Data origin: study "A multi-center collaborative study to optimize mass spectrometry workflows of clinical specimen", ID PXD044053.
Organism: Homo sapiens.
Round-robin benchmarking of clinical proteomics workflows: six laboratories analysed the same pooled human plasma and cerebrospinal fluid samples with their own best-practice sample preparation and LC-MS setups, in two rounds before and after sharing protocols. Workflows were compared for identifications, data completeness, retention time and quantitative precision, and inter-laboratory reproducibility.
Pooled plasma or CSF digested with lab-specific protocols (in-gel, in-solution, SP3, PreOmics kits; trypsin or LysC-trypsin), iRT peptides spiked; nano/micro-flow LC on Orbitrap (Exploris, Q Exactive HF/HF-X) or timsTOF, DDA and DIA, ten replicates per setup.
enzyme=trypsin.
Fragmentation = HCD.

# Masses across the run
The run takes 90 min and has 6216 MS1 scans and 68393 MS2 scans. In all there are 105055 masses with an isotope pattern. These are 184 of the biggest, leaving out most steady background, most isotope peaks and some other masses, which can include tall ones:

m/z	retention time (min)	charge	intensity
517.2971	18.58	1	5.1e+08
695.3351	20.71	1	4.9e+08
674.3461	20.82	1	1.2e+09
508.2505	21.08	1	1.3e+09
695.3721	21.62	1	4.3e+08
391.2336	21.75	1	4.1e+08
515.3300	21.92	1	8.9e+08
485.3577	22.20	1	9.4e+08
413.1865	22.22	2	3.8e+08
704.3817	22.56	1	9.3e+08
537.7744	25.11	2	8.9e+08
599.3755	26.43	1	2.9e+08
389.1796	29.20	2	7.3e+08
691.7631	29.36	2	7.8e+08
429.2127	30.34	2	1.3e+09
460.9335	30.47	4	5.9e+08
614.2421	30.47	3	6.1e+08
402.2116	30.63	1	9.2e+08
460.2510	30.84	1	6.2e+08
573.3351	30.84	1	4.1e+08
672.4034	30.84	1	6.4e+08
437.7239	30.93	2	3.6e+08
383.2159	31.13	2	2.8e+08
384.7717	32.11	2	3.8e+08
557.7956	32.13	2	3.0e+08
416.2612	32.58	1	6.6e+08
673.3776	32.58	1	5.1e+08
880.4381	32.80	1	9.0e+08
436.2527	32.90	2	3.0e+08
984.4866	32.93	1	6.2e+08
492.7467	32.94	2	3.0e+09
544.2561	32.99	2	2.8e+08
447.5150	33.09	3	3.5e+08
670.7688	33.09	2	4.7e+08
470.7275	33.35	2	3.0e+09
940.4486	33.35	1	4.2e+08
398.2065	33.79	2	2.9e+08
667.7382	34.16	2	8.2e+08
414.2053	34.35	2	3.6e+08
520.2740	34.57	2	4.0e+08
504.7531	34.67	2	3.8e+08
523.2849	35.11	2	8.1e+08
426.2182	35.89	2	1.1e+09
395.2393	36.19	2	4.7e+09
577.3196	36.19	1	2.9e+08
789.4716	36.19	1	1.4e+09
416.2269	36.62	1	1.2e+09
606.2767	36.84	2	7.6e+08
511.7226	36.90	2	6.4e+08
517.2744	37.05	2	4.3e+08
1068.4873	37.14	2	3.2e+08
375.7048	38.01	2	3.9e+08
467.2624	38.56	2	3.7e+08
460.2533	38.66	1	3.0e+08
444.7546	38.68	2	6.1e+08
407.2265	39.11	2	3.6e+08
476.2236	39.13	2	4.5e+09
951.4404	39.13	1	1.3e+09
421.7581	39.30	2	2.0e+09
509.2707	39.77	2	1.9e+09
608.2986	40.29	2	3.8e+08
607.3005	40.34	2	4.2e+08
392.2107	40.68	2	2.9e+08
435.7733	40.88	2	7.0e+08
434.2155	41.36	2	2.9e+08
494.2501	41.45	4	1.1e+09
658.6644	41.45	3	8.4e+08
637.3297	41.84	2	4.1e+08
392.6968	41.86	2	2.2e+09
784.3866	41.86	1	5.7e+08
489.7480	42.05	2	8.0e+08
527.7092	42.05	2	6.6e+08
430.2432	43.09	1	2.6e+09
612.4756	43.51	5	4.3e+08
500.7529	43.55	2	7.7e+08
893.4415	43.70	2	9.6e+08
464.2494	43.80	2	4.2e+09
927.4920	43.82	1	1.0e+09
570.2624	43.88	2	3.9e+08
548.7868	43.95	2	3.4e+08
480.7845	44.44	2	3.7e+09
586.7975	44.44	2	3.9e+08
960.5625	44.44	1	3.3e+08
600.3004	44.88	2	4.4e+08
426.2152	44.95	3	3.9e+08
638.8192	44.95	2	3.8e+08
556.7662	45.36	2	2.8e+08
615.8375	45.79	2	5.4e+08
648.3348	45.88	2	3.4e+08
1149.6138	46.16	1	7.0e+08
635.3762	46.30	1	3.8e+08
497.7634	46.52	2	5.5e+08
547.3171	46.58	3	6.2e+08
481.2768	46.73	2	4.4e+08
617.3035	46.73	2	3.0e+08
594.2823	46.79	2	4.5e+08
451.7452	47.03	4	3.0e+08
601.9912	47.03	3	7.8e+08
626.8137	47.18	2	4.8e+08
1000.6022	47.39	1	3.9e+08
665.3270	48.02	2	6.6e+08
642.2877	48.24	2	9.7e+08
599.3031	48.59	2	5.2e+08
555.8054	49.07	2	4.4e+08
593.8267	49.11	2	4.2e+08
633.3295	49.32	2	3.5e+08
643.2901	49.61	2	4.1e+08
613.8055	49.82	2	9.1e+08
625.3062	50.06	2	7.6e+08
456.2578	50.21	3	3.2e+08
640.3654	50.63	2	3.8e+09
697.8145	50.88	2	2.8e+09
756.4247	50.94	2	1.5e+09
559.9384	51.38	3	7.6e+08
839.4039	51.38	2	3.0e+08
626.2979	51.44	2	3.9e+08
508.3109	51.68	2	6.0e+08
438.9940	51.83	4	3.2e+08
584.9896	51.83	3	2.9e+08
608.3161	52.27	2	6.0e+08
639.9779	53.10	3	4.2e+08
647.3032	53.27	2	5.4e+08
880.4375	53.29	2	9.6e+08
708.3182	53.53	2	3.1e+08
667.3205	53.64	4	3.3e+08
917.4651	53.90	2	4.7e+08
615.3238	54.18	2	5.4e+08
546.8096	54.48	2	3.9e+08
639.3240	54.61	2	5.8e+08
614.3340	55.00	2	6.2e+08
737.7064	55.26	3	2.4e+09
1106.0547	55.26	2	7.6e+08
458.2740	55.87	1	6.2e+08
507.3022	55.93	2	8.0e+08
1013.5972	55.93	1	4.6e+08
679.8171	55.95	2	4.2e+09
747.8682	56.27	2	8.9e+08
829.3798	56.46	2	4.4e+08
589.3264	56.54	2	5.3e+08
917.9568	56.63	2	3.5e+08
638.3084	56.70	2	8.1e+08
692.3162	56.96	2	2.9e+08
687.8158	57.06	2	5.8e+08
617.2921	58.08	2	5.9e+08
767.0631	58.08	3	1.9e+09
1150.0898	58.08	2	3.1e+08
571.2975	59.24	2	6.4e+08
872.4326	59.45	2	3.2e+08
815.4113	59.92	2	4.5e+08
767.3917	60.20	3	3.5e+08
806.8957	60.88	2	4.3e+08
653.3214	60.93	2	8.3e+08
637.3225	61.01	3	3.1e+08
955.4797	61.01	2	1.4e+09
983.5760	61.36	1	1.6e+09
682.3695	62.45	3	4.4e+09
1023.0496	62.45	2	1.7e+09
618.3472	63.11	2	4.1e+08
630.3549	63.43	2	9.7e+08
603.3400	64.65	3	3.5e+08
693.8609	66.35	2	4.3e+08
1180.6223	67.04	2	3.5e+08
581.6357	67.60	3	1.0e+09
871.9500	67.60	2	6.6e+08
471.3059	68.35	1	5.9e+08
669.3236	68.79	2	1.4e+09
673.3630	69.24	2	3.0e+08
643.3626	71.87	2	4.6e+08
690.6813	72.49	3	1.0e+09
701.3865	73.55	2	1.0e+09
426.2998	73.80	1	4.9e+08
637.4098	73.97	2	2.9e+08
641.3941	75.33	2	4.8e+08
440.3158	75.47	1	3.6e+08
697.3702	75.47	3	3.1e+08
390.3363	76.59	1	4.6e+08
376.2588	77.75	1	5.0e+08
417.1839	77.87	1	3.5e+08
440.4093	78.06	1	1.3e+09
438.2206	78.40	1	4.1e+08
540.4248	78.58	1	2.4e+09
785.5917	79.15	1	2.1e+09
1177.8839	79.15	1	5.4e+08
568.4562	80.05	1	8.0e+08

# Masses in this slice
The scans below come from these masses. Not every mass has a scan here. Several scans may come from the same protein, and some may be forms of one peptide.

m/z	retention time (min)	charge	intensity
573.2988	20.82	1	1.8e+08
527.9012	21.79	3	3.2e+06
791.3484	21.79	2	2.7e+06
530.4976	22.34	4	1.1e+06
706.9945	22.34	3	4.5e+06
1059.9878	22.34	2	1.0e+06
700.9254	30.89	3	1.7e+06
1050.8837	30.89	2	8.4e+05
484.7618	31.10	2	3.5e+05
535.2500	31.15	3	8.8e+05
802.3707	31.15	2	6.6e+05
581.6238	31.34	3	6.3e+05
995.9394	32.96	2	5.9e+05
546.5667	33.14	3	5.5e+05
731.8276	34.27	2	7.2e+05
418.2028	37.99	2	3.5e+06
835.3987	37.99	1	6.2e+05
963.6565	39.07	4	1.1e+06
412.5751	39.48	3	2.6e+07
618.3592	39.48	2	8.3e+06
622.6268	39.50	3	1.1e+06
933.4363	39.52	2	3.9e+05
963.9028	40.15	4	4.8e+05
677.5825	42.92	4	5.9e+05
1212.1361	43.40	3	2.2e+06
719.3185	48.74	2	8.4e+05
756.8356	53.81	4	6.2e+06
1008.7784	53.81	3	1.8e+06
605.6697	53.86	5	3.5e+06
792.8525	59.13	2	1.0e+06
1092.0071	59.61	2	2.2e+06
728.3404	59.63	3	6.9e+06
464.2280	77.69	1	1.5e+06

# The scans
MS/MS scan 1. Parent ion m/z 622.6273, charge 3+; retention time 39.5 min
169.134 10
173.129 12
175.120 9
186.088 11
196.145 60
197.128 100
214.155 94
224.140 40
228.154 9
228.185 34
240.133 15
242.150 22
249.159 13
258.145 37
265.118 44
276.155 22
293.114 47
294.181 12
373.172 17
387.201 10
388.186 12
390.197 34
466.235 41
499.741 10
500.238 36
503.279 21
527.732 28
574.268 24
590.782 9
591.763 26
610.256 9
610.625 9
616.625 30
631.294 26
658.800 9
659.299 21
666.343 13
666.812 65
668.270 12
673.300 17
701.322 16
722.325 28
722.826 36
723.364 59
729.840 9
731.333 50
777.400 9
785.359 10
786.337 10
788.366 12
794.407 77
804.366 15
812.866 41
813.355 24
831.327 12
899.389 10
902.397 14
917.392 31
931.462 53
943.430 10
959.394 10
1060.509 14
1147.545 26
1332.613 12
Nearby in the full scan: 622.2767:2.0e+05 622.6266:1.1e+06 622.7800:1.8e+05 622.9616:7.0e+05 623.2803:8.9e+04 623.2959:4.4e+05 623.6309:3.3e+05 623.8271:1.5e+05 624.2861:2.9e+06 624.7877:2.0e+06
Fragment annotation: 186.088 is internal AN, 214.155 is a2+, 224.140 is b2-H2O+, 242.150 is b2+, 258.145 is y2-H2O+, 265.118 is internal YE-CO, 276.155 is y2+, 293.114 is internal YE, 373.172 is y3-NH3+, 387.201 is b3-H2O+, 388.186 is b3-NH3+, 390.197 is y3+, 466.235 is y8++, 503.279 is y4+, 527.732 is b9-H2O++, 574.268 is y10++, 591.763 is b11-H2O++, 616.625 is parent-H2O+++, 631.294 is y11++, 666.343 is y5+, 666.812 is y12++, 673.300 is b12-H2O++, 701.322 is b6-H2O+, 722.325 is y13-H2O++, 722.826 is y13-NH3++, 723.364 is y6+, 729.840 is b13-H2O++, 731.333 is y13++, 788.366 is b7-H2O+, 794.407 is y7+, 812.866 is y14++, 917.392 is b8-H2O+, 931.462 is y8+, 1060.509 is y9+, 1147.545 is y10+, 1332.613 is y12+
Putative peptide: QLYEANSEHAGYLNEK
Posterior probability: 0.99
From: SPARC-like protein 1 (SPARCL1, Q14515)

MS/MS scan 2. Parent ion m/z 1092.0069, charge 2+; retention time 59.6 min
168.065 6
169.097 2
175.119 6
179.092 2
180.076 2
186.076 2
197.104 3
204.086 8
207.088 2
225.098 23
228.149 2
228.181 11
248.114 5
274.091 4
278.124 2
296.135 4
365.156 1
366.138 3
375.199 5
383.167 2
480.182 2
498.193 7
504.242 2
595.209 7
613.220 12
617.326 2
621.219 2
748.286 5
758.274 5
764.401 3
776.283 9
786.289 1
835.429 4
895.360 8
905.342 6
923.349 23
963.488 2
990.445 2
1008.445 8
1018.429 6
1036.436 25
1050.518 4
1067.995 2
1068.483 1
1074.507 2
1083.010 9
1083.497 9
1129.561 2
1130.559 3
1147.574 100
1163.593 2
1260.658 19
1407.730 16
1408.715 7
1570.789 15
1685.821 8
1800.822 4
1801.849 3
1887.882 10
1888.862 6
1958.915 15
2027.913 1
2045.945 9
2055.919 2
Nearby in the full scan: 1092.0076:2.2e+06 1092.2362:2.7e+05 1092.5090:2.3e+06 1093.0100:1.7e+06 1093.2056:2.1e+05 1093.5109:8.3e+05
Fragment annotation: 175.119 is y1+, 197.104 is a2+, 207.088 is b2-H2O+, 225.098 is b2+, 278.124 is b3-H2O+, 296.135 is b3+, 365.156 is b4-H2O+, 375.199 is y3+, 383.167 is b4+, 480.182 is b5-H2O+, 498.193 is b5+, 504.242 is y4+, 595.209 is b6-H2O+, 613.220 is b6+, 617.326 is y5+, 748.286 is a7+, 758.274 is b7-H2O+, 776.283 is b7+, 835.429 is y7+, 895.360 is a8+, 905.342 is b8-H2O+, 923.349 is b8+, 963.488 is y8+, 1008.445 is a9+, 1018.429 is b9-H2O+, 1036.436 is b9+, 1050.518 is y9+, 1083.010 is parent-H2O++, 1083.497 is parent-NH3++, 1129.561 is y10-H2O+, 1147.574 is y10+, 1260.658 is y11+, 1407.730 is y12+, 1570.789 is y13+, 1685.821 is y14+, 1887.882 is y16+, 1958.915 is y17+, 2045.945 is y18+
Putative peptide: HSASDDYFIPSQAFLEAER
Posterior probability: 0.99
From: SPARC-like protein 1 (SPARCL1, Q14515)

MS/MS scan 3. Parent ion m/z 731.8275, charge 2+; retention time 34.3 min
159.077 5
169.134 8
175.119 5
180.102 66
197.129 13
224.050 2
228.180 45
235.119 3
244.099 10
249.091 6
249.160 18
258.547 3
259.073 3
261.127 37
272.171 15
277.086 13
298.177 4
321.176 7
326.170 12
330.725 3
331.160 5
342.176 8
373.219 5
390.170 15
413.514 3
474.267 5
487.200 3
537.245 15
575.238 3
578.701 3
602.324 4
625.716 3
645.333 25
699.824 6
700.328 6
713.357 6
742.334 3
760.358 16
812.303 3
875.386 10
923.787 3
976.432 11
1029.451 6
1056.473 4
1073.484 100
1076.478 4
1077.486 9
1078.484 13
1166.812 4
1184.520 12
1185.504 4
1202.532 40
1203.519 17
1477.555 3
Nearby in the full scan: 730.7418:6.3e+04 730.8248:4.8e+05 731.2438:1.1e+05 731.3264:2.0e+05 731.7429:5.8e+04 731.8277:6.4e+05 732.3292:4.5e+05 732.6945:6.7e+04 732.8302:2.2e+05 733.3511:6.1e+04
Fragment annotation: 175.119 is y1+, 197.129 is b2-CH4SO+, 249.091 is internal M[Oxidation]E-CO, 259.073 is internal M[Oxidation]E-H2O, 261.127 is b2+, 272.171 is y2+, 277.086 is internal M[Oxidation]E, 326.170 is b3-CH4SO+, 373.219 is y3+, 390.170 is b3+, 474.267 is y4+, 537.245 is y10++, 645.333 is y6+, 699.824 is parent-CH4SO++, 700.328 is parent-CH4SO++ isotope, 760.358 is y7+, 875.386 is y8+, 976.432 is y9+, 1073.484 is y10+, 1184.520 is y11-H2O+, 1185.504 is y11-NH3+, 1202.532 is y11+
Putative peptide: LM[Oxidation]EPTDDGNTTPR
Posterior probability: 0.99
From: SPARC-like protein 1 (SPARCL1, Q14515)

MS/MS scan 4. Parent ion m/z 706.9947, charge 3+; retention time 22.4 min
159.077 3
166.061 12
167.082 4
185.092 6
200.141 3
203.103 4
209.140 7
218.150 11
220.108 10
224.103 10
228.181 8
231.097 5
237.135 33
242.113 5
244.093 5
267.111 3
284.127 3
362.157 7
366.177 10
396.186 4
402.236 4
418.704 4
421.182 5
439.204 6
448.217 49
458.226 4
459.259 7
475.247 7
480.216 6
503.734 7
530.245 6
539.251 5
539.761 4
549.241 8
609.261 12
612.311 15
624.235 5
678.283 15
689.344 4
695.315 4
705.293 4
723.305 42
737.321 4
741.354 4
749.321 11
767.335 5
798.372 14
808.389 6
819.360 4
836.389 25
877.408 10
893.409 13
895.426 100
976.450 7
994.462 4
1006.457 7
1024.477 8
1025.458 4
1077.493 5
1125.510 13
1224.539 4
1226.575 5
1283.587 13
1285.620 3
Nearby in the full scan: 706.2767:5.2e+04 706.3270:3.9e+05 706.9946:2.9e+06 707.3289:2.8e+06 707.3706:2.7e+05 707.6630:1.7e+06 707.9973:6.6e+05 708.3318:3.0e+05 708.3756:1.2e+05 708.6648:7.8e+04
Fragment annotation: 159.077 is internal GT, 185.092 is internal TT-H2O, 200.141 is y2-H2O+, 203.103 is internal TT, 209.140 is a2+, 218.150 is y2+, 231.097 is internal TE, 237.135 is b2+, 244.093 is internal EN, 267.111 is internal HE, 362.157 is b6++, 366.177 is b3+, 418.704 is b7++, 421.182 is internal PGEH, 439.204 is y8-H2O++, 448.217 is y8++, 458.226 is y4-NH3+, 475.247 is y4+, 480.216 is b4+, 503.734 is y9-H2O++, 539.251 is b10-H2O++, 549.241 is internal PGEHQ, 609.261 is b5+, 612.311 is y5+, 678.283 is internal PGEHQE, 695.315 is a6+, 705.293 is b6-H2O+, 723.305 is b6+, 741.354 is y6+, 798.372 is y7+, 808.389 is a7+, 819.360 is b7-NH3+, 836.389 is b7+, 877.408 is y16++, 893.409 is b8+, 895.426 is y8+, 976.450 is b9-H2O+, 994.462 is b9+, 1006.457 is y9-H2O+, 1024.477 is y9+, 1077.493 is b10-H2O+, 1125.510 is y10+, 1224.539 is b11+, 1226.575 is y11+, 1283.587 is y12+
Putative peptide: VHENENIGTTEPGEHQEAK
Posterior probability: 0.99
From: SPARC-like protein 1 (SPARCL1, Q14515)

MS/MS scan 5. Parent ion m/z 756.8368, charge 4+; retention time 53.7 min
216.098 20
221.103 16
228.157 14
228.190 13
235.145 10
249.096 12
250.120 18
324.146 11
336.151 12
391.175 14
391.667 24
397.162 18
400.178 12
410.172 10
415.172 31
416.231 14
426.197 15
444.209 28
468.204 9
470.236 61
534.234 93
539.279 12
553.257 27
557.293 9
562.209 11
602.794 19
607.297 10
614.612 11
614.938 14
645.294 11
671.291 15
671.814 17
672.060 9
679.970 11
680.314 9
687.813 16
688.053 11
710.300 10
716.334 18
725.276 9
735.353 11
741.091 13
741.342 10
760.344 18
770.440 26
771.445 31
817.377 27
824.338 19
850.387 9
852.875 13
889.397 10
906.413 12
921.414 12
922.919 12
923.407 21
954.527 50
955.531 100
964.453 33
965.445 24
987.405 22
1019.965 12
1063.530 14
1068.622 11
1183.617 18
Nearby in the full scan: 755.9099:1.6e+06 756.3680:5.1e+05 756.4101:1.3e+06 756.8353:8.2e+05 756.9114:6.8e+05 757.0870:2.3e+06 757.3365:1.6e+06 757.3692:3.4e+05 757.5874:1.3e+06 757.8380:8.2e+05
Fragment annotation: 250.120 is a2+, 336.151 is y5++, 391.175 is y6-H2O++, 391.667 is y6-NH3++, 397.162 is b3-H2O+, 400.178 is y6++, 410.172 is internal M[Oxidation]YV, 415.172 is b3+, 470.236 is y4-CH4SO+, 534.234 is y4+, 562.209 is b4+, 607.297 is y5-CH4SO+, 614.612 is y14+++, 671.291 is y5+, 679.970 is y16+++, 725.276 is b5+, 735.353 is y6-CH4SO+, 760.344 is b6-CH4SO+, 824.338 is b6+, 852.875 is y13++, 921.414 is y14++, 923.407 is b7-CH4SO+, 987.405 is b7+
Putative peptide: NYHM[Oxidation]YVYPVHWQFSELDQHPM[Oxidation]DR
Posterior probability: 0.90
From: SPARC-like protein 1 (SPARCL1, Q14515)
Further peaks fit a co-eluting peptide: TGGLDLPSPPTGASLK/2 at m/z 755.91, with 216.098 is b3+, 444.209 is b5+, 557.293 is b6+, 770.440 is y8+, 954.527 is y10+

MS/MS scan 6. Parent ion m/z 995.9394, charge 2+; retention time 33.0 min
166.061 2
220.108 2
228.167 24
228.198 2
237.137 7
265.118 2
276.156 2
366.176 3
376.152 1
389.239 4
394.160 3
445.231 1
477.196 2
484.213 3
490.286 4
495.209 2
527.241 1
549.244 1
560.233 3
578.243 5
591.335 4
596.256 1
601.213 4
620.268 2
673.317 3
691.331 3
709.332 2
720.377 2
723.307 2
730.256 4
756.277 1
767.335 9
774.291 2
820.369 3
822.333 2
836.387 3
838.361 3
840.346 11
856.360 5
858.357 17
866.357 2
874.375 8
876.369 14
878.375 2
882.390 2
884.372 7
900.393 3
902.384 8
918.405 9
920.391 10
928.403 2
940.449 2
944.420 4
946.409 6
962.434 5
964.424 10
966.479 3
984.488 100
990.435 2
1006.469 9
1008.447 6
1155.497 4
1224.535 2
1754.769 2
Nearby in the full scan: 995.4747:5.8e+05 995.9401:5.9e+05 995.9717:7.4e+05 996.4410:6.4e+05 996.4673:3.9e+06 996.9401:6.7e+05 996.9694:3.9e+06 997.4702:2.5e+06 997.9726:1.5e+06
Against scan 4, this peptide measures about 128.10 Da lighter. Shared peaks include that scan's b2+, b3+, b6+, b7+ and b11+. Moved by the same mass: that scan's y5+ to 484.213 (y4+ here), y8+ to 767.335 (y7+ here), y12+ to 1155.497 (y11+ here).
Fragment annotation: 237.137 is b2+, 366.176 is b3+, 484.213 is y4+, 578.243 is y11++, 723.307 is b6+, 767.335 is y7+, 836.387 is b7+, 876.369 is b8-NH3+, 878.375 is y8-H2O+, 946.409 is y17++, 1155.497 is y11+, 1224.535 is b11+, 1754.769 is y16+
Putative peptide: VHENENIGTTEPGEHQEA
Posterior probability: 0.85
From: SPARC-like protein 1 (SPARCL1, Q14515)

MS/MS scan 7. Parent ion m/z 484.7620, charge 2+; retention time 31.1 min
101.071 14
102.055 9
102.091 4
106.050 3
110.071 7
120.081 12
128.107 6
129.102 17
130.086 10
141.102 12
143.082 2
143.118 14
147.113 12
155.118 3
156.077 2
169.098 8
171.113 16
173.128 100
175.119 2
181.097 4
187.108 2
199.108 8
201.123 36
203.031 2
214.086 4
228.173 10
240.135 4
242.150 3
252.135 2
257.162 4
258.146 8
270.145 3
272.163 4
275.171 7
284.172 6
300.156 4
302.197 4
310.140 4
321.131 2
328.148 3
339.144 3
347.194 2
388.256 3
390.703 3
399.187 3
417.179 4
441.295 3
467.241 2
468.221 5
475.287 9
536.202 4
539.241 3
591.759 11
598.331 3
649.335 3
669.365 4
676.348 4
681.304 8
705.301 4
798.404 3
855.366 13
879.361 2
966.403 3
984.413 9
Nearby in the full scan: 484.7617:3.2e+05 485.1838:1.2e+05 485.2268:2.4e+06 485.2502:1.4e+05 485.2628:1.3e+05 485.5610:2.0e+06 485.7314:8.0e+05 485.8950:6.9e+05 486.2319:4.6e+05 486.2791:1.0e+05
Fragment annotation: 102.055 is imm(E), 110.071 is imm(H), 129.102 is y1-H2O+, 130.086 is y1-NH3+, 143.118 is a2+, 147.113 is y1+, 171.113 is b2+, 272.163 is a3+, 284.172 is y2+, 300.156 is b3+, 390.703 is y7-H2O++, 467.241 is y4-H2O+, 468.221 is y4-NH3+, 598.331 is y5+, 669.365 is y6+, 798.404 is y7+
Putative peptide: GLEAISNHK
Posterior probability: 0.99
From: SPARC-like protein 1 (SPARCL1, Q14515)

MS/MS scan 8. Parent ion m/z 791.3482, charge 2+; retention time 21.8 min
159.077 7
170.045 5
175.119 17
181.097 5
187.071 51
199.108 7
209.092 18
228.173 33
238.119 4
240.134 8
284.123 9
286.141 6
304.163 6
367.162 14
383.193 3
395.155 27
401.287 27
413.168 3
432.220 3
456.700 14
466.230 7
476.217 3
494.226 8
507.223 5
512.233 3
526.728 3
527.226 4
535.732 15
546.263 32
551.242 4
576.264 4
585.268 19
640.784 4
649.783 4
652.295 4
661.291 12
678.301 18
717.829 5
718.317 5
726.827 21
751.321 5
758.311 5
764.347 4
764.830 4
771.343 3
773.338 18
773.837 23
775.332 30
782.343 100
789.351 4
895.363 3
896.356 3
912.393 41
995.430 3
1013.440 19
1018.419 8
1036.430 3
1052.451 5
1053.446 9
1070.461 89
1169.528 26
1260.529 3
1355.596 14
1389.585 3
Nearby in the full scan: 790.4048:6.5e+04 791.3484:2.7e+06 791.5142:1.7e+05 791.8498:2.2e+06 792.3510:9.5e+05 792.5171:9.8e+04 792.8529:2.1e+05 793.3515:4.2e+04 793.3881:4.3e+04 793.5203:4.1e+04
Fragment annotation: 159.077 is internal GT, 175.119 is y1+, 187.071 is internal GE, 199.108 is a2+, 209.092 is b2-H2O+, 284.123 is b3+, 286.141 is internal GEV, 304.163 is y2+, 383.193 is internal PGEV, 395.155 is b4-H2O+, 413.168 is b4+, 432.220 is y3+, 456.700 is y7++, 494.226 is b5-H2O+, 507.223 is y8++, 512.233 is b5+, 526.728 is y9-H2O++, 527.226 is y9-NH3++, 535.732 is y9++, 546.263 is y4+, 551.242 is b6-H2O+, 576.264 is y10-H2O++, 585.268 is y10++, 640.784 is y11-H2O++, 649.783 is y11++, 652.295 is b7-H2O+, 661.291 is y5+, 678.301 is y12++, 717.829 is y13-H2O++, 718.317 is y13-NH3++, 726.827 is y13++, 758.311 is y6-NH3+, 775.332 is y6+, 782.343 is parent-H2O++, 789.351 is b8-H2O+, 895.363 is y7-NH3+, 912.393 is y7+, 995.430 is y8-H2O+, 1013.440 is y8+, 1018.419 is b10-H2O+, 1036.430 is b10+, 1052.451 is y9-H2O+, 1053.446 is y9-NH3+, 1070.461 is y9+, 1169.528 is y10+, 1260.529 is b12-H2O+, 1355.596 is y12+
Putative peptide: EPGEVGTHNDNQER
Posterior probability: 0.99
From: SPARC-like protein 1 (SPARCL1, Q14515)

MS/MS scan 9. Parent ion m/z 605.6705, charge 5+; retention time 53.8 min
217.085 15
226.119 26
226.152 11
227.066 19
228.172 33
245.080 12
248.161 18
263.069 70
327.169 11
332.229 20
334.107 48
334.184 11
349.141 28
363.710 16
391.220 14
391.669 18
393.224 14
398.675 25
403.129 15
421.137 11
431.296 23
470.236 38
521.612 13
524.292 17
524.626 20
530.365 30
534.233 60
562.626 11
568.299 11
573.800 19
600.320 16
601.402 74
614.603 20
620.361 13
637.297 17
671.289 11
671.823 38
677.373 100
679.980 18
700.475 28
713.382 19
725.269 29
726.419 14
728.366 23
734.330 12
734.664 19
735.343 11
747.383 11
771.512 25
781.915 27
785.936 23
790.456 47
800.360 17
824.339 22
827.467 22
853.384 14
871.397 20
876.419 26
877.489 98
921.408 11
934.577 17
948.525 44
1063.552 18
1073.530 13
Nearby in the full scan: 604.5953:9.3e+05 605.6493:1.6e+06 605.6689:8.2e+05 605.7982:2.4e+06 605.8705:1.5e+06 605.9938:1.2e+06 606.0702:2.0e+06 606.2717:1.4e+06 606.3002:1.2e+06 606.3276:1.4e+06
Same neutral mass as scan 5, at another charge and at about the same time. Recurring here: scan 5's b5+, b6+, y4+, y5+, y14++, y14+++ and y16+++.
Fragment annotation: 391.669 is y6-NH3++, 470.236 is y4-CH4SO+, 534.233 is y4+, 614.603 is y14+++, 671.289 is y5+, 679.980 is y16+++, 725.269 is b5+, 734.330 is y17+++, 734.664 is y17+++ isotope, 824.339 is b6+, 921.408 is y14++
Putative peptide: NYHM[Oxidation]YVYPVHWQFSELDQHPM[Oxidation]DR
Posterior probability: 0.90
From: SPARC-like protein 1 (SPARCL1, Q14515)
Further peaks fit a co-eluting peptide: M[Oxidation]DASLGNLFAR/2 at m/z 605.80, with 263.069 is b2+, 334.107 is b3+, 393.224 is y3+, 421.137 is b4+, 677.373 is y6+, 790.456 is y7+, 877.489 is y8+, 948.525 is y9+, 1063.552 is y10+

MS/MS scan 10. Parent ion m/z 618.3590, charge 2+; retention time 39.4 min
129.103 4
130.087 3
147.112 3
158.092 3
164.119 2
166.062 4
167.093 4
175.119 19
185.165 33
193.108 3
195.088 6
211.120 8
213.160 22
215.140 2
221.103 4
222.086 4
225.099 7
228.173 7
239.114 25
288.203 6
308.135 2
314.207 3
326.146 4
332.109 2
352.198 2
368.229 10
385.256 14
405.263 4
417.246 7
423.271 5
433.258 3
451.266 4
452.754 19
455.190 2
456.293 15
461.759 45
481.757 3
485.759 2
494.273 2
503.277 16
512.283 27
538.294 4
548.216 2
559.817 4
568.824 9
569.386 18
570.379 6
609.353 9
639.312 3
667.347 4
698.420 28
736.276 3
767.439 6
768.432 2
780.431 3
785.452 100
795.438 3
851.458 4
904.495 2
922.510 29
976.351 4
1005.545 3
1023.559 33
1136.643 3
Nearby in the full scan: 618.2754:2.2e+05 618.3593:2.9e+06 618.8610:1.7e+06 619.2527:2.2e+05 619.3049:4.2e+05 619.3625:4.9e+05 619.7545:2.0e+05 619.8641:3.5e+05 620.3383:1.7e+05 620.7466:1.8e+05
Fragment annotation: 158.092 is y1-NH3+, 175.119 is y1+, 185.165 is a2+, 211.120 is internal TH-CO, 213.160 is b2+, 215.140 is internal LT, 221.103 is internal TH-H2O, 225.099 is internal HS, 239.114 is internal TH, 288.203 is y2+, 308.135 is internal THS-H2O, 314.207 is b3+, 326.146 is internal THS, 352.198 is internal LTH, 368.229 is y3-NH3+, 385.256 is y3+, 423.271 is a4+, 433.258 is b4-H2O+, 451.266 is b4+, 452.754 is y8-H2O++, 455.190 is internal THSE, 456.293 is y4+, 461.759 is y8++, 503.277 is y9-H2O++, 512.283 is y9++, 538.294 is b5+, 559.817 is y10-H2O++, 568.824 is y10++, 609.353 is parent-H2O++, 667.347 is b6+, 698.420 is y6+, 767.439 is y7-H2O+, 768.432 is y7-NH3+, 780.431 is b7+, 785.452 is y7+, 851.458 is b8+, 904.495 is y8-H2O+, 922.510 is y8+, 1005.545 is y9-H2O+, 1023.559 is y9+, 1136.643 is y10+
Putative peptide: VLTHSELAPLR
Posterior probability: 0.99
From: SPARC-like protein 1 (SPARCL1, Q14515)

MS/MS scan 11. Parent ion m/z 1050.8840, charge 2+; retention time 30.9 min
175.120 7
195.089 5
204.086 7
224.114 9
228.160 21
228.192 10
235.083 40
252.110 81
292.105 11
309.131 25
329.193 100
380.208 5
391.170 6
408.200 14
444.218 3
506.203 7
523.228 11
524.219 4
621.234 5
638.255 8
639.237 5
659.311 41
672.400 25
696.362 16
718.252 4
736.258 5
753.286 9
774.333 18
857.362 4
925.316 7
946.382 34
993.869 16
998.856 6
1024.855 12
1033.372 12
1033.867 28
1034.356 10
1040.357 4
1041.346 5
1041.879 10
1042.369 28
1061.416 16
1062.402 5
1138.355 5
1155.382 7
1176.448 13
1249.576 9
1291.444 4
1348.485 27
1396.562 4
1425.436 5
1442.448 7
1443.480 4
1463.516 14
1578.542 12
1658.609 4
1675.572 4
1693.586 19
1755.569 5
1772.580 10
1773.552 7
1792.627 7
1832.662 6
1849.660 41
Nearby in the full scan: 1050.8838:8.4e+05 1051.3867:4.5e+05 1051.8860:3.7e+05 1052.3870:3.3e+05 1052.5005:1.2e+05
Fragment annotation: 175.120 is y1+, 195.089 is internal HG, 224.114 is a2+, 235.083 is b2-NH3+, 252.110 is b2+, 292.105 is b3-NH3+, 309.131 is b3+, 329.193 is y3+, 391.170 is b4-NH3+, 408.200 is b4+, 444.218 is y4+, 506.203 is b5-NH3+, 523.228 is b5+, 621.234 is b6-NH3+, 638.255 is b6+, 659.311 is y7+, 736.258 is b7-NH3+, 753.286 is b7+, 774.333 is y8+, 925.316 is b9+, 946.382 is y10+, 993.869 is y20++, 1040.357 is b10+, 1041.879 is parent-H2O++, 1042.369 is parent-NH3++, 1061.416 is y11+, 1138.355 is b11-NH3+, 1155.382 is b11+, 1176.448 is y12+, 1348.485 is y14+, 1425.436 is b14-NH3+, 1442.448 is b14+, 1463.516 is y15+, 1578.542 is y16+, 1675.572 is y17-H2O+, 1693.586 is y17+, 1755.569 is b18-NH3+, 1772.580 is b18+, 1792.627 is y18+, 1832.662 is y19-NH3+, 1849.660 is y19+
Putative peptide: NHGVDDDGDDDGDDGGTDGPR
Posterior probability: 0.99
From: SPARC-like protein 1 (SPARCL1, Q14515)

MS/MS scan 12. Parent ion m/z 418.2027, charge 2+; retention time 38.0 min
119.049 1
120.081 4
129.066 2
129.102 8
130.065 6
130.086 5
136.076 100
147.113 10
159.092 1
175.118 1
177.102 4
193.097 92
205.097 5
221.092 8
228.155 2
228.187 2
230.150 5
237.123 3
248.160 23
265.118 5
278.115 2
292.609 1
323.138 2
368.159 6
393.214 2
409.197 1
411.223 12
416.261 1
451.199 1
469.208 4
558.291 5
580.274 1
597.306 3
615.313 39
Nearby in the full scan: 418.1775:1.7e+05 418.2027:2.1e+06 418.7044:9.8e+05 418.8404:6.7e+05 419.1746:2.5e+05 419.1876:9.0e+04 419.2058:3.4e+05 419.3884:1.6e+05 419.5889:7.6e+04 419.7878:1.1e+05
Fragment annotation: 120.081 is imm(F), 129.102 is y1-H2O+, 130.086 is y1-NH3+, 136.076 is imm(Y), 147.113 is y1+, 177.102 is internal GF-CO, 193.097 is a2+, 205.097 is internal GF, 221.092 is b2+, 230.150 is y2-H2O+, 237.123 is internal YT-CO, 248.160 is y2+, 265.118 is internal YT, 278.115 is b3+, 368.159 is internal YGF, 393.214 is y3-H2O+, 409.197 is parent-H2O++, 411.223 is y3+, 469.208 is internal GFYT, 558.291 is y4+, 597.306 is y5-H2O+, 615.313 is y5+
Putative peptide: GYGFYTK
Posterior probability: 0.99
From: Complement C1r subcomponent (C1R, P00736)

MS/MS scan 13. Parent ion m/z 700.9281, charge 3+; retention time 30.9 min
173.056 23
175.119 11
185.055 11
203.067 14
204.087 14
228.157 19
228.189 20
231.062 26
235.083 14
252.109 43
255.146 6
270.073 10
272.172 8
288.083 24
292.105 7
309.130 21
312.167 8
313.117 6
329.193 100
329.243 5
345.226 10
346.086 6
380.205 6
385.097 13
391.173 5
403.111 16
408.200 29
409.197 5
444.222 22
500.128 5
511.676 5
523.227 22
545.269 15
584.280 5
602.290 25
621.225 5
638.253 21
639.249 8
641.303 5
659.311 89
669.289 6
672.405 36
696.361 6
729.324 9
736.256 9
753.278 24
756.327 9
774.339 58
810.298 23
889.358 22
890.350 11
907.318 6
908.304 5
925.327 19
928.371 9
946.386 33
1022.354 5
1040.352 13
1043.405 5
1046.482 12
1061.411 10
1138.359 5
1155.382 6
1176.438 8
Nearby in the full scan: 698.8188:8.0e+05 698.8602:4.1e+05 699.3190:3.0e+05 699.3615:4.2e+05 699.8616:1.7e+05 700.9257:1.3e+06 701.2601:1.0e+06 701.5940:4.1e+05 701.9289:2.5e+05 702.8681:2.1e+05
The same neutral mass as scan 11, in a different charge state and at about the same time. Shared peaks include scan 11's y1+, y3+, y4+, y7+, y8+, y10+, y11+ and y12+.
Fragment annotation: 173.056 is internal DG, 175.119 is y1+, 203.067 is internal DD-CO, 231.062 is internal DD, 235.083 is b2-NH3+, 252.109 is b2+, 255.146 is y2-NH3+, 272.172 is y2+, 288.083 is internal DDG, 292.105 is b3-NH3+, 309.130 is b3+, 312.167 is y3-NH3+, 329.193 is y3+, 346.086 is internal DDD, 380.205 is a4+, 391.173 is b4-NH3+, 403.111 is internal DDDG, 408.200 is b4+, 444.222 is y4+, 511.676 is b10-H2O++, 523.227 is b5+, 545.269 is y5+, 584.280 is y6-H2O+, 602.290 is y6+, 621.225 is b6-NH3+, 638.253 is b6+, 641.303 is y7-H2O+, 659.311 is y7+, 736.256 is b7-NH3+, 753.278 is b7+, 756.327 is y8-H2O+, 774.339 is y8+, 810.298 is b8+, 889.358 is y9+, 907.318 is b9-H2O+, 908.304 is b9-NH3+, 925.327 is b9+, 928.371 is y10-H2O+, 946.386 is y10+, 1040.352 is b10+, 1043.405 is y11-H2O+, 1061.411 is y11+, 1138.359 is b11-NH3+, 1155.382 is b11+, 1176.438 is y12+
Putative peptide: NHGVDDDGDDDGDDGGTDGPR
Posterior probability: 0.99
From: SPARC-like protein 1 (SPARCL1, Q14515)

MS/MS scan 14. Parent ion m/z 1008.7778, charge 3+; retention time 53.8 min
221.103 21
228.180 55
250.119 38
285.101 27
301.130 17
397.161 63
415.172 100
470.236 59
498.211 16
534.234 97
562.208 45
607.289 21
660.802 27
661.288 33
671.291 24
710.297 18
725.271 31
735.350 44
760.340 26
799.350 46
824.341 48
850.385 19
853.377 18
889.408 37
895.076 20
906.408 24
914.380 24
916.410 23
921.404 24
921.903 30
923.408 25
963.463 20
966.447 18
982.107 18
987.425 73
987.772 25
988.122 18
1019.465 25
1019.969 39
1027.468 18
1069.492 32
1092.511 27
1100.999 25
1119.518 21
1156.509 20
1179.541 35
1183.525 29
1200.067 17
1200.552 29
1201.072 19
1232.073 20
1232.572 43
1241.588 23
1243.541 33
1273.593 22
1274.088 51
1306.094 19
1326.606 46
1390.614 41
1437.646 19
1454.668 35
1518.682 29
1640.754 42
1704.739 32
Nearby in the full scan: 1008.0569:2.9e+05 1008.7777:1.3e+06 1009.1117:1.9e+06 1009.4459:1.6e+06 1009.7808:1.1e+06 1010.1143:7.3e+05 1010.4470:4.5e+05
Same neutral mass as scan 9, at another charge and at about the same time. The peaks in common include scan 9's b5+, b6+, y4+, y5+ and y14++.
Fragment annotation: 250.119 is a2+, 285.101 is internal HM[Oxidation], 301.130 is internal YH, 397.161 is b3-H2O+, 415.172 is b3+, 470.236 is y4-CH4SO+, 498.211 is b4-CH4SO+, 534.234 is y4+, 562.208 is b4+, 660.802 is b10++, 671.291 is y5+, 725.271 is b5+, 735.350 is y6-CH4SO+, 760.340 is b6-CH4SO+, 799.350 is y6+, 824.341 is b6+, 850.385 is y7-CH4SO+, 889.408 is y14-CH4SO++, 914.380 is y7+, 916.410 is y21+++, 921.404 is y14++, 921.903 is y14++ isotope, 923.408 is b7-CH4SO+, 963.463 is y8-CH4SO+, 1019.465 is y16++, 1019.969 is y16++ isotope, 1027.468 is y8+, 1092.511 is y9-CH4SO+, 1100.999 is y17++, 1156.509 is y9+, 1179.541 is y10-CH4SO+, 1183.525 is b9+, 1200.067 is y19-CH4SO++, 1232.073 is y19++, 1232.572 is y19++ isotope, 1243.541 is y10+, 1326.606 is y11-CH4SO+, 1390.614 is y11+, 1454.668 is y12-CH4SO+, 1518.682 is y12+, 1640.754 is y13-CH4SO+, 1704.739 is y13+
Putative peptide: NYHM[Oxidation]YVYPVHWQFSELDQHPM[Oxidation]DR
Posterior probability: 0.99
From: SPARC-like protein 1 (SPARCL1, Q14515)

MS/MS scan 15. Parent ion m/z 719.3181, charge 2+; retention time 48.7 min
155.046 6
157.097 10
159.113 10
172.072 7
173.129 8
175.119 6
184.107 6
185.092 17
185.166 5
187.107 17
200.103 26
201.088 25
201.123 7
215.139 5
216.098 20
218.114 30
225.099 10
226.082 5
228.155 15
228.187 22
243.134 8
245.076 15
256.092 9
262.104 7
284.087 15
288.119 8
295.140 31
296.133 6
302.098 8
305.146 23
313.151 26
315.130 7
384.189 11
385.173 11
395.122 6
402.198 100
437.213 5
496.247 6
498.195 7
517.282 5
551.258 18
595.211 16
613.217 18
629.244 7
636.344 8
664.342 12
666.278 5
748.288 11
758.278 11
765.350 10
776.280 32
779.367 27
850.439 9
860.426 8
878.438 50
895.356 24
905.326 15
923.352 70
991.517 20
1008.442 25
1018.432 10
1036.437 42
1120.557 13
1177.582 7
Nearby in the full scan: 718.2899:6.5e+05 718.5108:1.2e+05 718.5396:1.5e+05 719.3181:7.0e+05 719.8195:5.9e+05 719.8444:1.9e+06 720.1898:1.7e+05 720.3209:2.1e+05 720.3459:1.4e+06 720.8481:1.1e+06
Relative to scan 2, this peptide measures about 745.38 Da lighter. The peaks in common include that scan's b2+, b3+, b5+, b6+, b7+, b8+ and b9+. Moved by the same mass: scan 2's y8+ to 218.114 (y2+ here), y9+ to 305.146 (y3+ here), y10+ to 402.198 (y4+ here).
Fragment annotation: 157.097 is internal PS-CO, 185.092 is internal PS, 200.103 is y2-H2O+, 201.088 is y2-NH3+, 216.098 is internal SQ, 218.114 is y2+, 225.099 is b2+, 288.119 is y3-NH3+, 295.140 is internal PSQ-H2O, 296.133 is b3+, 305.146 is y3+, 313.151 is internal PSQ, 384.189 is y4-H2O+, 385.173 is y4-NH3+, 402.198 is y4+, 498.195 is b5+, 595.211 is b6-H2O+, 613.217 is b6+, 666.278 is b12-NH3++, 748.288 is a7+, 758.278 is b7-H2O+, 776.280 is b7+, 895.356 is a8+, 923.352 is b8+, 1008.442 is a9+, 1018.432 is b9-H2O+, 1036.437 is b9+
Putative peptide: HSASDDYFIPSQA
Posterior probability: 0.99
From: SPARC-like protein 1 (SPARCL1, Q14515)

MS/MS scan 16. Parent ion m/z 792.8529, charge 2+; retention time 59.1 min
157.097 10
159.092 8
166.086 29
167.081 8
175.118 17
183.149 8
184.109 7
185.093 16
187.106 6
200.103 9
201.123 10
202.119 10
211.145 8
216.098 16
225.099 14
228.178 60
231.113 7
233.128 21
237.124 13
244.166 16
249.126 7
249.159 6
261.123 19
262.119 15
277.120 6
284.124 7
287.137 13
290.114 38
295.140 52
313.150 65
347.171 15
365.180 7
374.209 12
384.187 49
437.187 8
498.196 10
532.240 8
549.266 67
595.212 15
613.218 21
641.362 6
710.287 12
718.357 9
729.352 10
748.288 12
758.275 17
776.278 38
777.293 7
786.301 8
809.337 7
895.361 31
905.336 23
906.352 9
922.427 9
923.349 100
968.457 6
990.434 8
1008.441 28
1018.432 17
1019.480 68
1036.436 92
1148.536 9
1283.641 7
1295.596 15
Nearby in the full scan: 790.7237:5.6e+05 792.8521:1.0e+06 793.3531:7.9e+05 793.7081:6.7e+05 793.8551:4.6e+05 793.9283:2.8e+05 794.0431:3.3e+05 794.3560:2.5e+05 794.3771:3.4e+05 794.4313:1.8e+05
Compared with scan 15, the neutral mass is about 147.07 Da heavier. Shared peaks include scan 15's b2+, b5+, b6+, b7+, b8+ and b9+. Moved by the same mass: that scan's y2+ to 365.180 (y3+ here), y4+ to 549.266 (y5+ here).
Fragment annotation: 166.086 is y1+, 225.099 is b2+, 237.124 is y2+, 287.137 is internal SQA, 295.140 is internal PSQ-H2O, 313.150 is internal PSQ, 347.171 is y3-H2O+, 365.180 is y3+, 384.187 is internal PSQA, 498.196 is b5+, 532.240 is y5-NH3+, 549.266 is y5+, 595.212 is b6-H2O+, 613.218 is b6+, 748.288 is a7+, 758.275 is b7-H2O+, 776.278 is b7+, 895.361 is a8+, 905.336 is b8-H2O+, 923.349 is b8+, 1008.441 is a9+, 1018.432 is b9-H2O+, 1036.436 is b9+
Putative peptide: HSASDDYFIPSQAF
Posterior probability: 0.99
From: SPARC-like protein 1 (SPARCL1, Q14515)

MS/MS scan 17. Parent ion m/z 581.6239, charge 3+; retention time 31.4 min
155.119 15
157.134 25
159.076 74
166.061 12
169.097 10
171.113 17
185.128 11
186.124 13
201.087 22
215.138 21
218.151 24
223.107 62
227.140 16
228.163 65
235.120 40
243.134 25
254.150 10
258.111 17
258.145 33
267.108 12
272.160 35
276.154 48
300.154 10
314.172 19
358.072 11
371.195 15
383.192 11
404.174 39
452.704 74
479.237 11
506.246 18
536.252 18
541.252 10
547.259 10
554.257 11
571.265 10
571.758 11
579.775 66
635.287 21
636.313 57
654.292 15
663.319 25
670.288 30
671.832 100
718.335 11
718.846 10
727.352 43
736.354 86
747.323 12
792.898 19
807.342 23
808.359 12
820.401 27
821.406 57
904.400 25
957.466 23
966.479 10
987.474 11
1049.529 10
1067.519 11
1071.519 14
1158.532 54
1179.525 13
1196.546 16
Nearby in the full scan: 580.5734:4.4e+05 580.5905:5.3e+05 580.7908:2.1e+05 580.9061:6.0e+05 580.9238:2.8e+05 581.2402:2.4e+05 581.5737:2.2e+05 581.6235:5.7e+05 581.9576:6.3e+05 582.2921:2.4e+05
Fragment annotation: 157.134 is internal AI-CO, 159.076 is b2+, 171.113 is internal GL, 185.128 is internal AI, 201.087 is internal EA, 215.138 is internal LE-CO, 243.134 is internal LE, 254.150 is b3-H2O+, 258.145 is y2-H2O+, 272.160 is b3+, 276.154 is y2+, 300.154 is internal GLE, 314.172 is internal LEA, 371.195 is internal GLEA, 383.192 is b4-H2O+, 479.237 is y7++, 506.246 is y4+, 536.252 is y8++, 571.265 is y9-NH3++, 579.775 is y9++, 635.287 is y5+, 636.313 is y10++, 663.319 is y11-NH3++, 671.832 is y11++, 727.352 is y12-H2O++, 736.354 is y12++, 792.898 is y13++, 820.401 is y6+, 821.406 is y14++, 957.466 is y7+, 1071.519 is y8+, 1158.532 is y9+
Putative peptide: TGLEAISNHK[Carbamidomethyl]ETEEK
Posterior probability: 0.90
From: SPARC-like protein 1 (SPARCL1, Q14515)

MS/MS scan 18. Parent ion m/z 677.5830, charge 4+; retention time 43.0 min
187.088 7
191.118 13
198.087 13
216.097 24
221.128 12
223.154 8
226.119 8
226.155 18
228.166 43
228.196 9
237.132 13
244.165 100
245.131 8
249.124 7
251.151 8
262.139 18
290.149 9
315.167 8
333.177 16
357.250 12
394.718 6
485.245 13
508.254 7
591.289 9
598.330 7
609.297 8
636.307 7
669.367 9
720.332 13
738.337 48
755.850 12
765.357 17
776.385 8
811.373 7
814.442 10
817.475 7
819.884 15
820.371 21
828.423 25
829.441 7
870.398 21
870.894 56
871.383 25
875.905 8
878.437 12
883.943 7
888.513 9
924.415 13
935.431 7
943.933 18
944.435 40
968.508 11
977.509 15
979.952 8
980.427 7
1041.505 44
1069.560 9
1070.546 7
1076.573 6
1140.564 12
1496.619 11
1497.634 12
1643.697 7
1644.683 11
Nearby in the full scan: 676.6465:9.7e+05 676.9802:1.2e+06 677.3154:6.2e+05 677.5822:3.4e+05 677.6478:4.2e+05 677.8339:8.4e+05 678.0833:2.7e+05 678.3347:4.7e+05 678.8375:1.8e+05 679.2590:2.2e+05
Fragment annotation: 223.154 is a2+, 251.151 is b2+, 315.167 is internal ISN, 485.245 is y4+, 508.254 is b4+, 591.289 is b5-H2O+, 598.330 is y5+, 609.297 is b5+, 669.367 is y6+, 720.332 is b6-H2O+, 738.337 is b6+, 776.385 is y14-NH3++, 811.373 is b13-NH3++, 819.884 is b13++, 828.423 is y15++, 870.398 is b14++, 883.943 is y16-NH3++, 924.415 is b7+, 968.508 is y9+, 1041.505 is y18-NH3++, 1069.560 is y10+
Putative peptide: HIQETEWQSQEGK[Carbamidomethyl]TGLEAISNHK
Posterior probability: 0.65
Could also be: HIQETEWQSQE[Carbamidomethyl]GKTGLEAISNHK, probability 0.05
Same sequence; the site is what is uncertain.
From: SPARC-like protein 1 (SPARCL1, Q14515), if the peptide is right

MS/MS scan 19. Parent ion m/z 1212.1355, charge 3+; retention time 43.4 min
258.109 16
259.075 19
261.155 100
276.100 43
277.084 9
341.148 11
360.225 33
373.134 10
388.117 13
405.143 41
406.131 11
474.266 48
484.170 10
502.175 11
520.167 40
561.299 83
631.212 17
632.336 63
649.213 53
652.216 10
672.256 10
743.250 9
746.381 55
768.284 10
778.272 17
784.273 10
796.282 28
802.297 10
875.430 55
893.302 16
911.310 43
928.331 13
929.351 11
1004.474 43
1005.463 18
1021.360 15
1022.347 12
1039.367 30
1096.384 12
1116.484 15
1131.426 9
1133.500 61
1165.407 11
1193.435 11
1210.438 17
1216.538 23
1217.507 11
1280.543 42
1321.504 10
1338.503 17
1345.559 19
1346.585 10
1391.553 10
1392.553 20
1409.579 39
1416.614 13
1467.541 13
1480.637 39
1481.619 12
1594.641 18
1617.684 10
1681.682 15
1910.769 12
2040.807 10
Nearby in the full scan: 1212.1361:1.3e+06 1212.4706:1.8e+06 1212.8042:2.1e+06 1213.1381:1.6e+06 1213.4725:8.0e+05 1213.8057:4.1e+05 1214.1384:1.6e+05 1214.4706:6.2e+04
Fragment annotation: 258.109 is internal QE, 259.075 is b2-NH3+, 261.155 is y2+, 276.100 is b2+, 277.084 is internal EM[Oxidation], 341.148 is b3-CH4SO+, 360.225 is y3+, 373.134 is internal QED, 388.117 is b3-NH3+, 405.143 is b3+, 474.266 is y4+, 502.175 is internal QEDE, 520.167 is b4+, 561.299 is y5+, 631.212 is b5-H2O+, 632.336 is y6+, 649.213 is b5+, 746.381 is y7+, 768.284 is a6+, 778.272 is b6-H2O+, 796.282 is b6+, 875.430 is y8+, 893.302 is b7-H2O+, 911.310 is b7+, 1004.474 is y9+, 1021.360 is b8-H2O+, 1022.347 is b8-NH3+, 1039.367 is b8+, 1096.384 is b9+, 1116.484 is y10-NH3+, 1133.500 is y10+, 1210.438 is b10+, 1216.538 is y11-CH4SO+, 1280.543 is y11+, 1338.503 is b11+, 1391.553 is y12-H2O+, 1392.553 is y12-NH3+, 1409.579 is y12+, 1416.614 is y13-CH4SO+, 1467.541 is b12+, 1480.637 is y13+, 1594.641 is y14+, 1681.682 is y15+, 1910.769 is y17+
Putative peptide: M[Oxidation]QEDEFDQGNQEQEDNSNAEM[Oxidation]EEENASNVNK
Posterior probability: 0.99
From: SPARC-like protein 1 (SPARCL1, Q14515)

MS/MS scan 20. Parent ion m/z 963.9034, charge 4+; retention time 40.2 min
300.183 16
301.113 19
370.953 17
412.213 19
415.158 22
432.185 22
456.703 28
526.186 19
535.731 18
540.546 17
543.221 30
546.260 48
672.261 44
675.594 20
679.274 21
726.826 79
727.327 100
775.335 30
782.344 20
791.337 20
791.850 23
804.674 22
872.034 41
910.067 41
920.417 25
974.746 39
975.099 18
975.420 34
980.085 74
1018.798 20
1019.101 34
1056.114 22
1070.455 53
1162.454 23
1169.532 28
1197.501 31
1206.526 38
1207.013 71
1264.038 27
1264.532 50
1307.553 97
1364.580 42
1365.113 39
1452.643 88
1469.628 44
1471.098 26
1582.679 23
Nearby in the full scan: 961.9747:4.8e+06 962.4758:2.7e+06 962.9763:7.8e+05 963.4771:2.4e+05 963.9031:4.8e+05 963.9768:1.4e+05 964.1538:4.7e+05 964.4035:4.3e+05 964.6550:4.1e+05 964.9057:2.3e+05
Relative to scan 8, the neutral mass is about 2270.90 Da heavier. Recurring here: scan 8's y4+, y6+, y7++, y9+, y9++, y10+ and y13++.
Fragment annotation: 301.113 is b3+, 415.158 is b4+, 456.703 is y7++, 526.186 is b5-NH3+, 535.731 is y9++, 543.221 is b5+, 546.260 is y4+, 672.261 is b6+, 726.826 is y13++, 727.327 is y13++ isotope, 775.335 is y6+, 782.344 is y14-H2O++, 791.337 is y14++, 804.674 is y21+++, 872.034 is y23+++, 975.420 is y17-H2O++, 980.085 is y26+++, 1070.455 is y9+, 1169.532 is y10+, 1197.501 is y21-H2O++, 1206.526 is y21++, 1264.038 is y22++, 1264.532 is y22++ isotope, 1307.553 is y23++, 1452.643 is y13+, 1469.628 is y26++, 1471.098 is b27++, 1582.679 is y28-NH3++
Putative peptide: DQGNQEQDPNISN[Deamidated]GEEEEEKEPGEVGTHNDNQER
Posterior probability: 0.65
From: SPARC-like protein 1 (SPARCL1, Q14515), if the peptide is right

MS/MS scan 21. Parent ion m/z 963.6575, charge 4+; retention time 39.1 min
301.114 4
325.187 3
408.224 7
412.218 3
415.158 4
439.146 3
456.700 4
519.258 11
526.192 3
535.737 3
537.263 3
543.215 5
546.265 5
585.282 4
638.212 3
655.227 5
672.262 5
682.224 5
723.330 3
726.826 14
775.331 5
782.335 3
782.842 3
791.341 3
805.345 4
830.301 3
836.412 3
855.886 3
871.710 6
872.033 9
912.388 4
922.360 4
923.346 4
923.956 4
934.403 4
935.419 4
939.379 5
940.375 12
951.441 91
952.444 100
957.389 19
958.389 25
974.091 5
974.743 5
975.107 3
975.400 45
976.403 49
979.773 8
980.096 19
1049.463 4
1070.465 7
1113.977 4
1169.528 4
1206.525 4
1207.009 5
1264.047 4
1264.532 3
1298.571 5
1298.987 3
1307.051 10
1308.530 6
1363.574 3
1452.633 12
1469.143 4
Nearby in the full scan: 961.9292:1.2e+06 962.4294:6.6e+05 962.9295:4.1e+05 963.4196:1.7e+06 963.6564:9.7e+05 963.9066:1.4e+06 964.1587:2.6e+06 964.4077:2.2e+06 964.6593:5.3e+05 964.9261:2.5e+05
Compared with scan 8, this peptide measures about 2269.92 Da heavier. Shared peaks include scan 8's y4+, y6+, y7+, y7++, y9+, y9++, y10+ and y13++.
Fragment annotation: 301.114 is b3+, 325.187 is internal PNI, 412.218 is internal PNIS, 415.158 is b4+, 456.700 is y7++, 526.192 is b5-NH3+, 535.737 is y9++, 543.215 is b5+, 546.265 is y4+, 655.227 is b6-NH3+, 672.262 is b6+, 726.826 is y13++, 775.331 is y6+, 782.335 is y14-H2O++, 782.842 is y14-NH3++, 791.341 is y14++, 871.710 is y23+++, 912.388 is y7+, 979.773 is y26+++, 1070.465 is y9+, 1169.528 is y10+, 1206.525 is y21++, 1298.571 is y11+, 1307.051 is y23++, 1308.530 is b12-H2O+, 1363.574 is y24++, 1452.633 is y13+, 1469.143 is y26++
Putative peptide: DQGNQEQDPNISNGEEEEEKEPGEVGTHNDNQER
Posterior probability: 0.90
From: SPARC-like protein 1 (SPARCL1, Q14515)

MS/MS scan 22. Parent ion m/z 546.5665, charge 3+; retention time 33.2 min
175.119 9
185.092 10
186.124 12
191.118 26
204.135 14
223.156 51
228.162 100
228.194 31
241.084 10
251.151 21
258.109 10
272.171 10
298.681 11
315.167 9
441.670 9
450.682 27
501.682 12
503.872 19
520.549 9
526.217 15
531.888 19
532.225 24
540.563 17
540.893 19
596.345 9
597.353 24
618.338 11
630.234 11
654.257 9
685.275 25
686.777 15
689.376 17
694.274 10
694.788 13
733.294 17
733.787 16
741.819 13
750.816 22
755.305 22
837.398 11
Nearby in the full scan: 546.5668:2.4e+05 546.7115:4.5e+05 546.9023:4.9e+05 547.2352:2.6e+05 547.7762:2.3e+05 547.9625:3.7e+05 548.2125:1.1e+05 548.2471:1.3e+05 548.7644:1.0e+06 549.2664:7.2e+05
Fragment annotation: nothing assigned
Putative peptide: unidentified

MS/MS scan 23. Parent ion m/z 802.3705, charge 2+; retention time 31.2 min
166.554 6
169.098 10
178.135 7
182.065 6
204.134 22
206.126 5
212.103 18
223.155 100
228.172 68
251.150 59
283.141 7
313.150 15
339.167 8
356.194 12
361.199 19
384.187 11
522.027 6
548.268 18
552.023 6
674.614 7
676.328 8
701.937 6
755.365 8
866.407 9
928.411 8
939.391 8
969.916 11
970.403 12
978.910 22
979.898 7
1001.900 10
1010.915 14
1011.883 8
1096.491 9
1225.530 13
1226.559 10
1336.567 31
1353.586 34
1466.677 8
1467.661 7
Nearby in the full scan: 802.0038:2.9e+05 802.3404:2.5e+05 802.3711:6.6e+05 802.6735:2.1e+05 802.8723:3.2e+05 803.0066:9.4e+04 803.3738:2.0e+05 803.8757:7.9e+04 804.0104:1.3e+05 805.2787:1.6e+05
Fragment annotation: 204.134 is y2+, 223.155 is a2+, 251.150 is b2+, 361.199 is b3-H2O+, 548.268 is y5+, 676.328 is y6+, 866.407 is y7+, 928.411 is b7+, 1096.491 is y9+, 1225.530 is y10+, 1336.567 is y11-NH3+, 1353.586 is y11+, 1466.677 is y12+
Putative peptide: HIQETEW[Trp->Kynurenin]QSQEGK
Posterior probability: 0.90
From: SPARC-like protein 1 (SPARCL1, Q14515)

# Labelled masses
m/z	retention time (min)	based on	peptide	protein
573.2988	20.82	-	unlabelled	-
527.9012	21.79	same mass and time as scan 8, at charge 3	EPGEVGTHNDNQER	SPARCL1
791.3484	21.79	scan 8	EPGEVGTHNDNQER	SPARCL1
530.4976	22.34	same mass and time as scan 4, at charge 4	VHENENIGTTEPGEHQEAK	SPARCL1
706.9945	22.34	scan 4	VHENENIGTTEPGEHQEAK	SPARCL1
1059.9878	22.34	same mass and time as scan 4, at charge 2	VHENENIGTTEPGEHQEAK	SPARCL1
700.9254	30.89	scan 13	NHGVDDDGDDDGDDGGTDGPR	SPARCL1
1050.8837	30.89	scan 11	NHGVDDDGDDDGDDGGTDGPR	SPARCL1
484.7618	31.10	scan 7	GLEAISNHK	SPARCL1
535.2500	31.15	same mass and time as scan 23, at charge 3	HIQETEW[Trp->Kynurenin]QSQEGK	SPARCL1
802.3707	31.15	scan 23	HIQETEW[Trp->Kynurenin]QSQEGK	SPARCL1
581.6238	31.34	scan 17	TGLEAISNHK[Carbamidomethyl]ETEEK	SPARCL1
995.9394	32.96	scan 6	VHENENIGTTEPGEHQEA	SPARCL1
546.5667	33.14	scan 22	unlabelled	-
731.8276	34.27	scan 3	LM[Oxidation]EPTDDGNTTPR	SPARCL1
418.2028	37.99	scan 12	GYGFYTK	C1R
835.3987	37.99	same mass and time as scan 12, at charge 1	GYGFYTK	C1R
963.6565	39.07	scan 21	DQGNQEQDPNISNGEEEEEKEPGEVGTHNDNQER	SPARCL1
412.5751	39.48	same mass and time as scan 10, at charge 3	VLTHSELAPLR	SPARCL1
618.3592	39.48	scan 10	VLTHSELAPLR	SPARCL1
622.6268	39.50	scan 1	QLYEANSEHAGYLNEK	SPARCL1
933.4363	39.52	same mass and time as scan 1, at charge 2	QLYEANSEHAGYLNEK	SPARCL1
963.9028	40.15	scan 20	DQGNQEQDPNISN[Deamidated]GEEEEEKEPGEVGTHNDNQER (uncertain)	SPARCL1, if the peptide is right
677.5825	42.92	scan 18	HIQETEWQSQEGK[Carbamidomethyl]TGLEAISNHK (uncertain)	SPARCL1, if the peptide is right
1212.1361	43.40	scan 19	M[Oxidation]QEDEFDQGNQEQEDNSNAEM[Oxidation]EEENASNVNK	SPARCL1
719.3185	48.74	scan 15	HSASDDYFIPSQA	SPARCL1
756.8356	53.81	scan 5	NYHM[Oxidation]YVYPVHWQFSELDQHPM[Oxidation]DR	SPARCL1
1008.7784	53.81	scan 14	NYHM[Oxidation]YVYPVHWQFSELDQHPM[Oxidation]DR	SPARCL1
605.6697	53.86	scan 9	NYHM[Oxidation]YVYPVHWQFSELDQHPM[Oxidation]DR	SPARCL1
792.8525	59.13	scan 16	HSASDDYFIPSQAF	SPARCL1
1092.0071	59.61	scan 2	HSASDDYFIPSQAFLEAER	SPARCL1
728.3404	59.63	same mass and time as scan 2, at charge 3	HSASDDYFIPSQAFLEAER	SPARCL1
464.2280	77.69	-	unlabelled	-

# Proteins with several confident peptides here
- Scans 1, 2, 3, 4, 5, 6, 7, 8, 9, 10, 11, 13, 14, 15, 16, 17, 19, 21 and 23: 16 peptides of SPARC-like protein 1 (SPARCL1, Q14515). These scans cover residues 187-220, 256-314, 321-373, 390-408, 537-552 and 584-617 of its 664 residues. Scans 18 and 20 may belong here too.